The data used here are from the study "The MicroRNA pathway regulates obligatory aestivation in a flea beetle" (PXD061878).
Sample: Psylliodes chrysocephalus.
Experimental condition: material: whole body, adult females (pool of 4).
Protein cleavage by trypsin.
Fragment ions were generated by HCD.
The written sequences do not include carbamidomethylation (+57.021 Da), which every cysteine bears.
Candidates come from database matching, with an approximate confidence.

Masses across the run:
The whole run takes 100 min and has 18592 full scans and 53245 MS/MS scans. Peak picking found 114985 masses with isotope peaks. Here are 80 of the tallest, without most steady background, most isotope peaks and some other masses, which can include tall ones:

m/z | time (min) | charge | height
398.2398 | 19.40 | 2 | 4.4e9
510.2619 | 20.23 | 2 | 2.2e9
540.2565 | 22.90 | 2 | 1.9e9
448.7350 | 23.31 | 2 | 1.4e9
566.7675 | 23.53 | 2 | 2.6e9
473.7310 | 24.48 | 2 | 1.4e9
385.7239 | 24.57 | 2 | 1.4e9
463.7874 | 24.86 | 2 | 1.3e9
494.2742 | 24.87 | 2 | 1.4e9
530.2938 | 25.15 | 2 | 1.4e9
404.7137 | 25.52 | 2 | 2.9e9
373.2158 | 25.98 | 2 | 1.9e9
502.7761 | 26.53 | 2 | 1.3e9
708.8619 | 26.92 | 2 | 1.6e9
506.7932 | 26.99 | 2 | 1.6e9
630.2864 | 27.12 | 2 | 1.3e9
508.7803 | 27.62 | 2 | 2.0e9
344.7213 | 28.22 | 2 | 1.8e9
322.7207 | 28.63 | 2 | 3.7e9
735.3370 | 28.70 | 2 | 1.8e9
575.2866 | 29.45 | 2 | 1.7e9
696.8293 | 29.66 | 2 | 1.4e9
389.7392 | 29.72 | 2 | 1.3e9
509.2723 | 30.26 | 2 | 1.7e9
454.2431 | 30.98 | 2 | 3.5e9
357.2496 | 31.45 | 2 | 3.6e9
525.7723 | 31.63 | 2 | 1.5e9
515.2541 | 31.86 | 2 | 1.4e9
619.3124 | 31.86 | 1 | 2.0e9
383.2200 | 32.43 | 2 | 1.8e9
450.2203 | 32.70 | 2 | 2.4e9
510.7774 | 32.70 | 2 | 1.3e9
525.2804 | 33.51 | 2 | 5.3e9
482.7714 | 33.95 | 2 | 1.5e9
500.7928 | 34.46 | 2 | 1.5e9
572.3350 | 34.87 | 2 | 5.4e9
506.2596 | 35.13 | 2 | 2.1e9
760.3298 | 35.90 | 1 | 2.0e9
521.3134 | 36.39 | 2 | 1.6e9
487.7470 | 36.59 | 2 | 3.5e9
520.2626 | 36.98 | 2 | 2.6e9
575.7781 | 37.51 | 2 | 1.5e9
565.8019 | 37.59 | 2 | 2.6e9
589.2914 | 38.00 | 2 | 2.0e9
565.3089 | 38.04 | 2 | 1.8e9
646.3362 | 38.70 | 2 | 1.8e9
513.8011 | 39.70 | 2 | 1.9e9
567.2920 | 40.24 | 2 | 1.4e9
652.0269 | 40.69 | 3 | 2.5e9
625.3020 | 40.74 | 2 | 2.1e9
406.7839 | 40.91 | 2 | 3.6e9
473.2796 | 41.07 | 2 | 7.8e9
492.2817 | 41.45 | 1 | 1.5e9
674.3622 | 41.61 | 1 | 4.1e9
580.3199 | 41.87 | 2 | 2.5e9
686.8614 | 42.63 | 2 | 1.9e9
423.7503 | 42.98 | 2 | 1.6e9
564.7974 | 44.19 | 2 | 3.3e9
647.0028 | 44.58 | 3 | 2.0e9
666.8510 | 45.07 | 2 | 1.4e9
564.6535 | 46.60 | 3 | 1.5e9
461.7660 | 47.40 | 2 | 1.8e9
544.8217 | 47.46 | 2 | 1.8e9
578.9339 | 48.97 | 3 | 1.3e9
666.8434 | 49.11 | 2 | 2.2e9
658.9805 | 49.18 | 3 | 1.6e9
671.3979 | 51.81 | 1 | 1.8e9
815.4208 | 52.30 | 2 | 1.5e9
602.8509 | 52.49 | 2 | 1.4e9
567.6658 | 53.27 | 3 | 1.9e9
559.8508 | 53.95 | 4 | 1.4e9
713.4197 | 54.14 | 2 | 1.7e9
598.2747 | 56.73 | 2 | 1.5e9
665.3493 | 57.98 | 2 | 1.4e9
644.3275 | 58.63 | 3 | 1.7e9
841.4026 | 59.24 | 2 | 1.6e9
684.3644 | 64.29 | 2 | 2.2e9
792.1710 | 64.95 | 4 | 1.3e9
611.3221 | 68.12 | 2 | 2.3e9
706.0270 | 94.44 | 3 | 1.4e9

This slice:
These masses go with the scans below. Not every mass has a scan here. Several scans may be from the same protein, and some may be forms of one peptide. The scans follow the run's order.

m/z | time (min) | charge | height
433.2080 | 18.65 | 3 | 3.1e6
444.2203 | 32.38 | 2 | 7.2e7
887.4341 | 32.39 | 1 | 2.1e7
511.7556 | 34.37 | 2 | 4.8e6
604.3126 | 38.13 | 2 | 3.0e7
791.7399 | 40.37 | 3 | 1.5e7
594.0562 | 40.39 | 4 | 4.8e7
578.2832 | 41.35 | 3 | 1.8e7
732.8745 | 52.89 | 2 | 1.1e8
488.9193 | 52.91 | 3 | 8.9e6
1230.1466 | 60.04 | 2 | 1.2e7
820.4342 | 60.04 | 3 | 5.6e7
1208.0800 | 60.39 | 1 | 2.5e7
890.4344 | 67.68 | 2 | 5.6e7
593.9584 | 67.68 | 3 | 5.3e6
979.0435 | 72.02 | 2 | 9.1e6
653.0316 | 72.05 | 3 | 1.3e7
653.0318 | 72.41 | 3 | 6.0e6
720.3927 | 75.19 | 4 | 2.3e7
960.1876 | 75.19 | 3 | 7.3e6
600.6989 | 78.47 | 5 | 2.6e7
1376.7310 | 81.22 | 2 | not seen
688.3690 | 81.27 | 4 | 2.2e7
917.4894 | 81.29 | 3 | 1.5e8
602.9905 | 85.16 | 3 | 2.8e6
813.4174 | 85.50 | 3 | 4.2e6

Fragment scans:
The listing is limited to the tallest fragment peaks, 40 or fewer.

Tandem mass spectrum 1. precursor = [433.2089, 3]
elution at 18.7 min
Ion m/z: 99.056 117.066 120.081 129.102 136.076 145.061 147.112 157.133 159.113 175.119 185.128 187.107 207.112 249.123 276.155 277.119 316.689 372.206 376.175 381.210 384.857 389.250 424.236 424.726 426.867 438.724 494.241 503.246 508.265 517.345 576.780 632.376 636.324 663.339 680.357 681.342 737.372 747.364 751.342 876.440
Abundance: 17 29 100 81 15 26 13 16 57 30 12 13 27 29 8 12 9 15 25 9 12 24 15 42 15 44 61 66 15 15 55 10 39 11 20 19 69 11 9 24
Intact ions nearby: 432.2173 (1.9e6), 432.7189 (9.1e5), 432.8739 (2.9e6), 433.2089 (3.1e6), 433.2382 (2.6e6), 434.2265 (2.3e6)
Peptide call: GSFEDEDKTLR with an M+1 precursor
ID confidence: almost certain, 99%
Annotation:
117.07 → a2
120.08 → imm. F
145.06 → b2
175.12 → y1
249.12 → internal-FE-28
277.12 → internal-FE
316.69 → y5^2
372.21 → y6-18^2
381.21 → y6^2
384.86 → y9^3
389.25 → y3
426.87 → precursor-18^3
438.72 → y7^2
494.24 → y8-18^2
503.25 → y8^2
517.35 → y4
576.78 → y9^2
632.38 → y5
876.44 → y7

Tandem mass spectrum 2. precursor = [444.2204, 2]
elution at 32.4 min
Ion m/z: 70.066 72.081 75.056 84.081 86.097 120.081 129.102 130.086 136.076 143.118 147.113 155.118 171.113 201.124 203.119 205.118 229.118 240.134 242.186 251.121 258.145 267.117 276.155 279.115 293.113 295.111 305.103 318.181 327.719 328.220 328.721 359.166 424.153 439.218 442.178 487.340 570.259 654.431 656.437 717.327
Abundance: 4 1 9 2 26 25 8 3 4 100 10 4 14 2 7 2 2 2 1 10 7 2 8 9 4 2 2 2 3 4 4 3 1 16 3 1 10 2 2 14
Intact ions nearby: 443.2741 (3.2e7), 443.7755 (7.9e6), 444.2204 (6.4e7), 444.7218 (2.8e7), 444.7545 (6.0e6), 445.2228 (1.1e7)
Peptide call: GIFMYEK
ID confidence: almost certain, 99%
Annotation:
84.08 → imm. K-17
86.10 → imm. L/I
120.08 → imm. F
129.10 → y1-18
130.09 → y1-17
136.08 → imm. Y
143.12 → a2
147.11 → y1
171.11 → b2
251.12 → internal-FM-28
258.15 → y2-18
267.12 → internal-MY-28
276.16 → y2
279.12 → internal-FM
293.11 → internal-YE
295.11 → internal-MY
318.18 → b3
359.17 → y5^2
424.15 → internal-MYE
439.22 → y3
442.18 → internal-FMY
570.26 → y4
717.33 → y5

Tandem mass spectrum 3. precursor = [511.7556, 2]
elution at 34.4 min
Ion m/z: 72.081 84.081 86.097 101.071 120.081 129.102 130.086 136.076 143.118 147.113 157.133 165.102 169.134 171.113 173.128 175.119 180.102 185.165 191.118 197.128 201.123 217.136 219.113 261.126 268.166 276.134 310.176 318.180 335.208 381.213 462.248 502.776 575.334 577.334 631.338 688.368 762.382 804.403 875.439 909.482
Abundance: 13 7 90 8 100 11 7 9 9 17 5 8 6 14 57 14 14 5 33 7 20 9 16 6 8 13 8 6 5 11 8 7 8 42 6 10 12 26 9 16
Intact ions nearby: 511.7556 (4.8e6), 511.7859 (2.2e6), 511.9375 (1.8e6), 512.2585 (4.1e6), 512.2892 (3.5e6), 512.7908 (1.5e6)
Peptide call: FAGGDLGVMR
ID confidence: highly likely, 90%
Annotation:
72.08 → imm. V
86.10 → imm. L/I
120.08 → imm. F
143.12 → internal-LG-28
171.11 → internal-LG
175.12 → y1
191.12 → a2
219.11 → b2
276.13 → b3
462.25 → y4
575.33 → y5
804.40 → y8
875.44 → y9

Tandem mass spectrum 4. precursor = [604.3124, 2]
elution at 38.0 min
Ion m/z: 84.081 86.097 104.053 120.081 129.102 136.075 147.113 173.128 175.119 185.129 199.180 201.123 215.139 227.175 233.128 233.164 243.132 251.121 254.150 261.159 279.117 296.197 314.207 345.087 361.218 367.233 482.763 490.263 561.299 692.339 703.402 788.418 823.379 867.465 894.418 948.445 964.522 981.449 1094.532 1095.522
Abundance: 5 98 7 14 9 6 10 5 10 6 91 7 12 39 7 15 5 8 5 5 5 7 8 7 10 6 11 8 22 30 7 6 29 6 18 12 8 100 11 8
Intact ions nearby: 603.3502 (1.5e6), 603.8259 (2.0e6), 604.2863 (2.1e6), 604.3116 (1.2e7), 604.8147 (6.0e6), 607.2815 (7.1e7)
Peptide call: ILSAMMAESVR
ID confidence: almost certain, 99%
Annotation:
86.10 → imm. L/I
104.05 → imm. M
173.13 → internal-LS-28
175.12 → y1
199.18 → a2
201.12 → internal-LS
227.18 → b2
296.20 → b3-18
314.21 → b3
361.22 → y3
367.23 → b4-18
490.26 → y4
561.30 → y5
692.34 → y6
823.38 → y7
894.42 → y8
981.45 → y9
1094.53 → y10

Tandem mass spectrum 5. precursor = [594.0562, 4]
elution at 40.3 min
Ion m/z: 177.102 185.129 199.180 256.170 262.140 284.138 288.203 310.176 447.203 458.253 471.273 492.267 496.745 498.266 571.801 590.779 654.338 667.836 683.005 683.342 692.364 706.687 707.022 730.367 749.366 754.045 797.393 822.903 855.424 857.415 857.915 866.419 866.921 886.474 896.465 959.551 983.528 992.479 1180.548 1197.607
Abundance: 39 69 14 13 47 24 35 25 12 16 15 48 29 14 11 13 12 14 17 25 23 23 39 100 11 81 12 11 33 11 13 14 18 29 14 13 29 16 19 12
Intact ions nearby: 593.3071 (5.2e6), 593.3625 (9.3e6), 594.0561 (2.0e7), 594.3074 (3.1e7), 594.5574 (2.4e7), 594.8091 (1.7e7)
Peptide call: IAAASARPENVIGMHYFSPVDK
ID confidence: almost certain, 99%
Annotation:
185.13 → b2
256.17 → b3
262.14 → y2
496.75 → y8^2
590.78 → y10^2
683.01 → y18^3
683.34 → y18^3 iso1
692.36 → y6
706.69 → y19^3
707.02 → y19^3 iso1
730.37 → y20^3
754.05 → y21^3
855.42 → y7
857.92 → y15-18^2
866.92 → y15^2
992.48 → y8
1180.55 → y10

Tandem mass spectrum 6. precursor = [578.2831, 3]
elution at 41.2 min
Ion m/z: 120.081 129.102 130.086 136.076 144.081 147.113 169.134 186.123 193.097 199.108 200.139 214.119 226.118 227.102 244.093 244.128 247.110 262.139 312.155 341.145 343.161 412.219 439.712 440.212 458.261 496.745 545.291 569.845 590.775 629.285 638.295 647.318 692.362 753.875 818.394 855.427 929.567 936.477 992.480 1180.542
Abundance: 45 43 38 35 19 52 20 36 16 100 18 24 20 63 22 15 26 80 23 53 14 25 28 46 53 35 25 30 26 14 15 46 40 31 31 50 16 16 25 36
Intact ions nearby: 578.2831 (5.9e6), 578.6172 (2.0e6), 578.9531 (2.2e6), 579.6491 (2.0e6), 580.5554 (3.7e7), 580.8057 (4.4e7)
Compared with scan 5, the neutral mass is about 640.37 Da lighter. The peaks in common include that scan's y2, y6, y7, y8, y8^2, y10 and y10^2.
Peptide call: PENVIGMHYFSPVDK
ID confidence: almost certain, 99%
Annotation:
120.08 → imm. F
129.10 → y1-18
130.09 → y1-17
136.08 → imm. Y
147.11 → y1
186.12 → internal-NV-28
199.11 → a2
214.12 → internal-NV
227.10 → b2
244.09 → internal-EN
244.13 → y2-18
262.14 → y2
312.16 → internal-PVD
341.15 → b3
343.16 → internal-ENV
412.22 → a4
439.71 → b8^2
440.21 → b4
458.26 → y4
496.75 → y8^2
545.29 → y5
590.78 → y10^2
629.29 → b11-18^2
638.30 → b11^2
647.32 → y11^2
692.36 → y6
753.88 → y13^2
818.39 → y14^2
855.43 → y7
992.48 → y8
1180.54 → y10

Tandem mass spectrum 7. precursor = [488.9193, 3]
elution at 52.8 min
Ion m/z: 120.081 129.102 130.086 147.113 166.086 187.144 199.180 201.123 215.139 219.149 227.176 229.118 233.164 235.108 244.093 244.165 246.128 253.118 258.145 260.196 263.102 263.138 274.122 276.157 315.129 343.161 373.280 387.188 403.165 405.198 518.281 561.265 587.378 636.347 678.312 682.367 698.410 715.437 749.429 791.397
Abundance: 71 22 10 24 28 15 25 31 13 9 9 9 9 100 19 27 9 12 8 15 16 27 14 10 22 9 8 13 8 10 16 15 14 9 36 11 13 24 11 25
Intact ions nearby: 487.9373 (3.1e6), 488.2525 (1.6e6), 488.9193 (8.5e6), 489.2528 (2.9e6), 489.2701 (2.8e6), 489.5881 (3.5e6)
Peptide call: FVNEAILCLEEK
ID confidence: almost certain, 99%
Annotation:
120.08 → imm. F
129.10 → y1-18
130.09 → y1-17
147.11 → y1
219.15 → a2
258.15 → y2-18
276.16 → y2
315.13 → internal-NEA
343.16 → internal-VNE
387.19 → y3-18
403.17 → internal-CLE
405.20 → y3
518.28 → y4
561.27 → b5
678.31 → y5
791.40 → y6

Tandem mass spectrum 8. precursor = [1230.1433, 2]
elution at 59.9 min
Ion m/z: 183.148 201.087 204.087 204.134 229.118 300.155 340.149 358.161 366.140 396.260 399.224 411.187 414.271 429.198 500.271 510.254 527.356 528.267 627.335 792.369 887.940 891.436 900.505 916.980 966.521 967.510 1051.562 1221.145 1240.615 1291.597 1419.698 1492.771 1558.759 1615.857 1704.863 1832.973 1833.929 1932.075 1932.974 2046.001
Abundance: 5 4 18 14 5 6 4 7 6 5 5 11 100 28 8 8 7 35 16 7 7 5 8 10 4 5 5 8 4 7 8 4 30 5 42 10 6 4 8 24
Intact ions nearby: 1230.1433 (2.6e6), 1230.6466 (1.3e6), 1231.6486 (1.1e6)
Peptide call: EVEAVVKPDCIFATNTSAIPIGK
ID confidence: almost certain, 99%
Annotation:
201.09 → internal-EA
204.13 → y2
229.12 → b2
300.16 → internal-VEA
340.15 → b3-18
358.16 → b3
396.26 → y4-18
399.22 → internal-VEAV
411.19 → b4-18
414.27 → y4
429.20 → b4
500.27 → a5
510.25 → b5-18
527.36 → y5
528.27 → b5
627.34 → b6
887.94 → b16^2
900.51 → y9
916.98 → y17^2
966.52 → y18^2
967.51 → b9
1051.56 → y20^2
1221.15 → precursor-18^2
1240.62 → b11
1492.77 → y14
1704.86 → y16
1832.97 → y17
2046.00 → b19

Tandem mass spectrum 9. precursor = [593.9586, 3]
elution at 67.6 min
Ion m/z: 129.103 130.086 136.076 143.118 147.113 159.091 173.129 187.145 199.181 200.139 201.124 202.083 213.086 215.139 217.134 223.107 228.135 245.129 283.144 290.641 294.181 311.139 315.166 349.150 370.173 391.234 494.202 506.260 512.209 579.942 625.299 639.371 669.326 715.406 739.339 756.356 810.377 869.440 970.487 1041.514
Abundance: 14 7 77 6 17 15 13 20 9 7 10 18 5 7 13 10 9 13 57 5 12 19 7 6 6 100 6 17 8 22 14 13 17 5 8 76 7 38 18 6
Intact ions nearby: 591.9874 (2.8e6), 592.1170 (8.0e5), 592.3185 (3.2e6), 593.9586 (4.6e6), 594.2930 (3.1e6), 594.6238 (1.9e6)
Peptide call: YFSNLNATLSYDPFK
ID confidence: almost certain, 99%
Annotation:
129.10 → y1-18
130.09 → y1-17
136.08 → imm. Y
147.11 → y1
173.13 → internal-LS-28
187.15 → internal-TL-28
200.14 → internal-NL-28
201.12 → internal-LS
202.08 → internal-SN
213.09 → internal-DP
215.14 → internal-TL
217.13 → internal-PF-28
228.14 → internal-NL
245.13 → internal-PF
283.14 → a2
294.18 → y2
311.14 → b2
315.17 → internal-SNL
349.15 → internal-FSN
370.17 → a3
391.23 → y3
494.20 → b4-18
506.26 → y4
512.21 → b4
625.30 → b5
669.33 → y5
739.34 → b6
756.36 → y6
810.38 → b7
869.44 → y7
970.49 → y8

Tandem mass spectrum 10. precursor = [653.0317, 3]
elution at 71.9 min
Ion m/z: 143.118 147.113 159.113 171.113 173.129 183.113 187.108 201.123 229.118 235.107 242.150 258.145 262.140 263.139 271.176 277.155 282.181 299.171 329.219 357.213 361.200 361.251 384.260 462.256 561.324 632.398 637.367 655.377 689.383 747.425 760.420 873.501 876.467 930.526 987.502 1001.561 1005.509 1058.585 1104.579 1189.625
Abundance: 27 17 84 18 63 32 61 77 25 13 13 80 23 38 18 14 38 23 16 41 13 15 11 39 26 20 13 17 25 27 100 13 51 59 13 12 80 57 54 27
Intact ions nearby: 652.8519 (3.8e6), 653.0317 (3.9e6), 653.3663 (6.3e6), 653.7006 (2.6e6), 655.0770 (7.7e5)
Peptide call: SVAVLGAGLMGAGIAQVTVDK
ID confidence: almost certain, 99%
Annotation:
143.12 → internal-VA-28
147.11 → y1
159.11 → a2
171.11 → internal-VA
173.13 → internal-VT-28
183.11 → internal-VT-18
187.11 → b2
201.12 → internal-VT
242.15 → internal-LGA
258.15 → b3
262.14 → y2
299.17 → internal-AQV
329.22 → a4
357.21 → b4
462.26 → y4
561.32 → y5
637.37 → b8-18
655.38 → b8
689.38 → y6
760.42 → y7
873.50 → y8
930.53 → y9
1001.56 → y10
1058.59 → y11
1189.63 → y12

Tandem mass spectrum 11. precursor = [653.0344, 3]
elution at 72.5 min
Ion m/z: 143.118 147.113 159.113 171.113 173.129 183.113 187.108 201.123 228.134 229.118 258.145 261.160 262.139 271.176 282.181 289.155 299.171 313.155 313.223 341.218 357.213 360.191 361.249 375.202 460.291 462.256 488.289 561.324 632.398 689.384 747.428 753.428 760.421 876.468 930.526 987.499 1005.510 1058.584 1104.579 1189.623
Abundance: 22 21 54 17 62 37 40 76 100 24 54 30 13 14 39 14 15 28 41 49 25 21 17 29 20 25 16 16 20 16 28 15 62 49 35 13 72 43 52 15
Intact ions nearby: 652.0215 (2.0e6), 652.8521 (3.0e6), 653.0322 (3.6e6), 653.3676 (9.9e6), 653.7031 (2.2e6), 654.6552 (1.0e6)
The same precursor as scan 10. Shared peaks include scan 10's y2, y4, y5, y6, y7, y9, y11 and y12.
Peptide call: SVAVLGAGLMGAGIAQVTVDK
ID confidence: almost certain, 99%
Annotation:
147.11 → y1
159.11 → a2
187.11 → b2
258.15 → b3
262.14 → y2
299.17 → internal-AQV
341.22 → internal-AVLG
357.21 → b4
462.26 → y4
561.32 → y5
689.38 → y6
760.42 → y7
930.53 → y9
1058.58 → y11
1189.62 → y12

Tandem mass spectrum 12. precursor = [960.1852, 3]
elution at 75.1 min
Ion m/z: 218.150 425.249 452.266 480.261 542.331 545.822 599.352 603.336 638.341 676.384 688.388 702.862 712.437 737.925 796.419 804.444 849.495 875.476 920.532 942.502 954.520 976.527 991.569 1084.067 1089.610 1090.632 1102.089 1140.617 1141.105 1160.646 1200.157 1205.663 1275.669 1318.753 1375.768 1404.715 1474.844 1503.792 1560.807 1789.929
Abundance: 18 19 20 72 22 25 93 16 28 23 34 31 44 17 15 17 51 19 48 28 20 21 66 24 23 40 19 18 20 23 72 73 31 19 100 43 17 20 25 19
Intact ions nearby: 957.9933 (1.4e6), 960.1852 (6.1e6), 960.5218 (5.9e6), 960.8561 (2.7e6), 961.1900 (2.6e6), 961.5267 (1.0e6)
Peptide call: KFGFPVGAATLADEVGIDVAAHIGPNLAK
ID confidence: almost certain, 99%
Annotation:
218.15 → y2
425.25 → y8^2
452.27 → a4
480.26 → b4
542.33 → y5
545.82 → y11^2
599.35 → y6
603.34 → y12^2
638.34 → b13^2
676.38 → b6
688.39 → y14^2
702.86 → b14^2
712.44 → y7
737.93 → y15^2
804.44 → b8
849.50 → y8
875.48 → b9
920.53 → y9
954.52 → precursor-17^3
976.53 → b10
991.57 → y10
1084.07 → b22^2
1089.61 → b11
1090.63 → y11
1102.09 → y23^2
1140.62 → b23^2
1160.65 → b12
1200.16 → y25^2
1205.66 → y12
1275.67 → b13
1318.75 → y13
1375.77 → y14
1404.72 → b14
1474.84 → y15
1503.79 → b15
1560.81 → b16
1789.93 → y18

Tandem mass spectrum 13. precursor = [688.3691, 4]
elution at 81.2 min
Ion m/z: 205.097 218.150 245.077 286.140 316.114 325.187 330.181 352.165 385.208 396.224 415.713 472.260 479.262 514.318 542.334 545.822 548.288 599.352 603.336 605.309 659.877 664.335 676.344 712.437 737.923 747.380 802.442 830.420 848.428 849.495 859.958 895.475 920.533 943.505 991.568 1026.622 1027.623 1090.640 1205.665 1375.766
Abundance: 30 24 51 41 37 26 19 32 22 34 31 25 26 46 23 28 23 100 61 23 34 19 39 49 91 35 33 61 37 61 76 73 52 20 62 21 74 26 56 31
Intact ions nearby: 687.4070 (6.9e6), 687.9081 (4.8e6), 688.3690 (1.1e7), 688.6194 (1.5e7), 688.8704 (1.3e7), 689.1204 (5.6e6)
Against scan 12, the neutral mass is about 128.09 Da lighter. The peaks in common include that scan's y9, y10, y11, y11^2, y12, y12^2, y14 and y15^2. Shifted by that mass: scan 12's b4 to 352.17 (b3 here), b6 to 548.29 (b5 here), b8 to 676.34 (b7 here), b9 to 747.38 (b8 here), b10 to 848.43 (b9 here).
Peptide call: FGFPVGAATLADEVGIDVAAHIGPNLAK
ID confidence: almost certain, 99%
Annotation:
205.10 → b2
218.15 → y2
245.08 → internal-DE
286.14 → internal-EVG
316.11 → internal-ADE
325.19 → internal-PNL
352.17 → b3
385.21 → internal-VGID
396.22 → internal-PNLA
542.33 → y5
545.82 → y11^2
548.29 → b5
599.35 → y6
603.34 → y12^2
605.31 → b6
659.88 → y13^2
676.34 → b7
712.44 → y7
737.92 → y15^2
747.38 → b8
802.44 → y16^2
830.42 → b9-18
848.43 → b9
849.50 → y8
859.96 → y17^2
895.48 → y18^2
920.53 → y9
943.51 → b10-18
991.57 → y10
1090.64 → y11
1205.67 → y12
1375.77 → y14

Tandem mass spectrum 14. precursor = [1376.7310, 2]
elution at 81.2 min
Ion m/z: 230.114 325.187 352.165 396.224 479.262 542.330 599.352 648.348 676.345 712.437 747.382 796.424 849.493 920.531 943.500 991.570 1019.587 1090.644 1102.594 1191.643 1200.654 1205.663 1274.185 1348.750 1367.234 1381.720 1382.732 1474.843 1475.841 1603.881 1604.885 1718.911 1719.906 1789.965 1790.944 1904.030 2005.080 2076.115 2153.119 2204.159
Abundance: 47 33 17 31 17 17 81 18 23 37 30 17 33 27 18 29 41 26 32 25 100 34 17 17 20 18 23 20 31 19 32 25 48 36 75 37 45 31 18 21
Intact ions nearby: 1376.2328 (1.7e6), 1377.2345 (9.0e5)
Peptide call: FGFPVGAATLADEVGIDVAAHIGPNLAK with an M+2 precursor
ID confidence: almost certain, 99%
Annotation:
325.19 → internal-PNL
352.17 → b3
396.22 → internal-PNLA
542.33 → y5
599.35 → y6
648.35 → a7
676.35 → b7
712.44 → y7
747.38 → b8
849.49 → y8
920.53 → y9
943.50 → b10-18
991.57 → y10
1090.64 → y11
1191.64 → y25-17^2
1205.66 → y12
1474.84 → y15
1475.84 → y15 iso1
1603.88 → y16
1604.89 → y16 iso1
1718.91 → y17
1719.91 → y17 iso1

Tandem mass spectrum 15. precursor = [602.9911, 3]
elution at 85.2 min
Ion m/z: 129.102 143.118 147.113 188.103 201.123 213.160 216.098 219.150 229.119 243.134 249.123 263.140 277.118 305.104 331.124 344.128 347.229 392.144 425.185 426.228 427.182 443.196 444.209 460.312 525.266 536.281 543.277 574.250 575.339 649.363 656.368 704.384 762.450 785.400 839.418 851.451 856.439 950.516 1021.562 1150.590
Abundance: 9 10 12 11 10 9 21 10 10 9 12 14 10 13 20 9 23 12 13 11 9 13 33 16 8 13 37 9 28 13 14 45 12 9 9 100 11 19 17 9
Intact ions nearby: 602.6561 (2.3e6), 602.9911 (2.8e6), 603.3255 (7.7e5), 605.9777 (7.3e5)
Peptide call: NTDIVIEAVFEDLSIK with an M+1 precursor
ID confidence: almost certain, 99%
Annotation:
129.10 → y1-18
147.11 → y1
188.10 → a2
201.12 → internal-LS
213.16 → internal-IV
216.10 → b2
229.12 → internal-DI
243.13 → internal-IE
249.12 → internal-FE-28
277.12 → internal-FE
331.12 → b3
347.23 → y3
392.14 → internal-FED
426.23 → y7^2
427.18 → b4-17
444.21 → b4
460.31 → y4
525.27 → b5-18
543.28 → b5
575.34 → y5
704.38 → y6
785.40 → b7
839.42 → b8-17
851.45 → y7
856.44 → b8
950.52 → y8
1021.56 → y9
1150.59 → y10

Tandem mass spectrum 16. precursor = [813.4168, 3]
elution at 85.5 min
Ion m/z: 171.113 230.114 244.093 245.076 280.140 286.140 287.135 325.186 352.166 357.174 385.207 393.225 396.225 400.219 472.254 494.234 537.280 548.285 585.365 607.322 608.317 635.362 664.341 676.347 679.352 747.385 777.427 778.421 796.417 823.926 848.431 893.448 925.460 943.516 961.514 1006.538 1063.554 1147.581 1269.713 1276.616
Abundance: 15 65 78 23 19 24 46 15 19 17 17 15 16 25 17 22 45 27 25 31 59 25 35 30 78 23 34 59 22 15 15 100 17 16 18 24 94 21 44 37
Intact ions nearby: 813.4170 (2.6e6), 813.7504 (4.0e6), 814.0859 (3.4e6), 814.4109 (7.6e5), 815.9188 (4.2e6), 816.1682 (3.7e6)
Relative to scan 13, the neutral mass is about 312.22 Da lighter. The peaks in common include scan 13's b3, b5, b7, b8 and b9. Shifted by that mass: that scan's y5 to 230.11 (y2 here), y6 to 287.14 (y3 here), y7 to 400.22 (y4 here), y8 to 537.28 (y5 here), y9 to 608.32 (y6 here).
Peptide call: FGFPVGAATLADEVGIDVAAHIGPN
ID confidence: almost certain, 99%
Annotation:
171.11 → internal-GI
230.11 → y2
245.08 → internal-DE
280.14 → internal-AAH
286.14 → internal-EVG
287.14 → y3
325.19 → internal-PVGA
352.17 → b3
357.17 → internal-DVAA
385.21 → internal-VGID
393.23 → internal-AAHI
396.23 → internal-PVGAA
400.22 → y4
537.28 → y5
548.29 → b5
608.32 → y6
676.35 → b7
679.35 → y7
747.39 → b8
778.42 → y8
848.43 → b9
893.45 → y9
961.51 → b10
1006.54 → y10
1063.55 → y11
1147.58 → b12
1276.62 → b13

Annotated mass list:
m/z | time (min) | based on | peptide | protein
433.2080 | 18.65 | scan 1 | GSFEDEDKTLR with an M+1 precursor | Trifunctional enzyme subunit alpha, mitochondrial (A0A9P0CMP8)
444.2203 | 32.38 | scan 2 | GIFMYEK | Trifunctional enzyme subunit alpha, mitochondrial (A0A9P0CMP8)
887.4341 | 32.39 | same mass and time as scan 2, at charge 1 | GIFMYEK | Trifunctional enzyme subunit alpha, mitochondrial (A0A9P0CMP8)
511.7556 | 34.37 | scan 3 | FAGGDLGVMR | Trifunctional enzyme subunit alpha, mitochondrial (A0A9P0CMP8)
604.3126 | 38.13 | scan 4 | ILSAMMAESVR | Trifunctional enzyme subunit alpha, mitochondrial (A0A9P0CMP8)
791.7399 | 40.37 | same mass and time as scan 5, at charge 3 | IAAASARPENVIGMHYFSPVDK | Trifunctional enzyme subunit alpha, mitochondrial (A0A9P0CMP8)
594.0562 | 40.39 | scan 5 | IAAASARPENVIGMHYFSPVDK | Trifunctional enzyme subunit alpha, mitochondrial (A0A9P0CMP8)
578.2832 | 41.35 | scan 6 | PENVIGMHYFSPVDK | Trifunctional enzyme subunit alpha, mitochondrial (A0A9P0CMP8)
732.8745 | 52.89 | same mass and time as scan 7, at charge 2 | FVNEAILCLEEK | Trifunctional enzyme subunit alpha, mitochondrial (A0A9P0CMP8)
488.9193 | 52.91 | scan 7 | FVNEAILCLEEK | Trifunctional enzyme subunit alpha, mitochondrial (A0A9P0CMP8)
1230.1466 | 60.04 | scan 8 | EVEAVVKPDCIFATNTSAIPIGK | Trifunctional enzyme subunit alpha, mitochondrial (A0A9P0CMP8)
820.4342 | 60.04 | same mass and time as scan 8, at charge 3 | EVEAVVKPDCIFATNTSAIPIGK | Trifunctional enzyme subunit alpha, mitochondrial (A0A9P0CMP8)
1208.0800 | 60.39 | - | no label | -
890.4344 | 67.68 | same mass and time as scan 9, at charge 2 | YFSNLNATLSYDPFK | Trifunctional enzyme subunit alpha, mitochondrial (A0A9P0CMP8)
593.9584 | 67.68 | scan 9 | YFSNLNATLSYDPFK | Trifunctional enzyme subunit alpha, mitochondrial (A0A9P0CMP8)
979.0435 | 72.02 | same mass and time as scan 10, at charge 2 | SVAVLGAGLMGAGIAQVTVDK | Trifunctional enzyme subunit alpha, mitochondrial (A0A9P0CMP8)
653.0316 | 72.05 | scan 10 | SVAVLGAGLMGAGIAQVTVDK | Trifunctional enzyme subunit alpha, mitochondrial (A0A9P0CMP8)
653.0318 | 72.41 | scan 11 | SVAVLGAGLMGAGIAQVTVDK | Trifunctional enzyme subunit alpha, mitochondrial (A0A9P0CMP8)
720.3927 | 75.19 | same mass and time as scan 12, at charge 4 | KFGFPVGAATLADEVGIDVAAHIGPNLAK | Trifunctional enzyme subunit alpha, mitochondrial (A0A9P0CMP8)
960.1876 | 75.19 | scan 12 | KFGFPVGAATLADEVGIDVAAHIGPNLAK | Trifunctional enzyme subunit alpha, mitochondrial (A0A9P0CMP8)
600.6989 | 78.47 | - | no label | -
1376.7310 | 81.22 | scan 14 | FGFPVGAATLADEVGIDVAAHIGPNLAK with an M+2 precursor | Trifunctional enzyme subunit alpha, mitochondrial (A0A9P0CMP8)
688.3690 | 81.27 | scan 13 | FGFPVGAATLADEVGIDVAAHIGPNLAK | Trifunctional enzyme subunit alpha, mitochondrial (A0A9P0CMP8)
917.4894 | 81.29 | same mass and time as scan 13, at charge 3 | FGFPVGAATLADEVGIDVAAHIGPNLAK | Trifunctional enzyme subunit alpha, mitochondrial (A0A9P0CMP8)
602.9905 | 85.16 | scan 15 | NTDIVIEAVFEDLSIK with an M+1 precursor | Trifunctional enzyme subunit alpha, mitochondrial (A0A9P0CMP8)
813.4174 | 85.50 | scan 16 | FGFPVGAATLADEVGIDVAAHIGPN | Trifunctional enzyme subunit alpha, mitochondrial (A0A9P0CMP8)

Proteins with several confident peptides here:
- Scans 1, 2, 3, 4, 5, 6, 7, 8, 9, 10, 11, 12, 13, 14, 15 and 16: 14 peptides of Trifunctional enzyme subunit alpha, mitochondrial (PSYICH_LOCUS4018, A0A9P0CMP8). These scans cover residues 358-378, 420-450, 456-500, 545-555, 572-600, 606-615, 630-636, 660-670 and 675-686 of its 758 residues.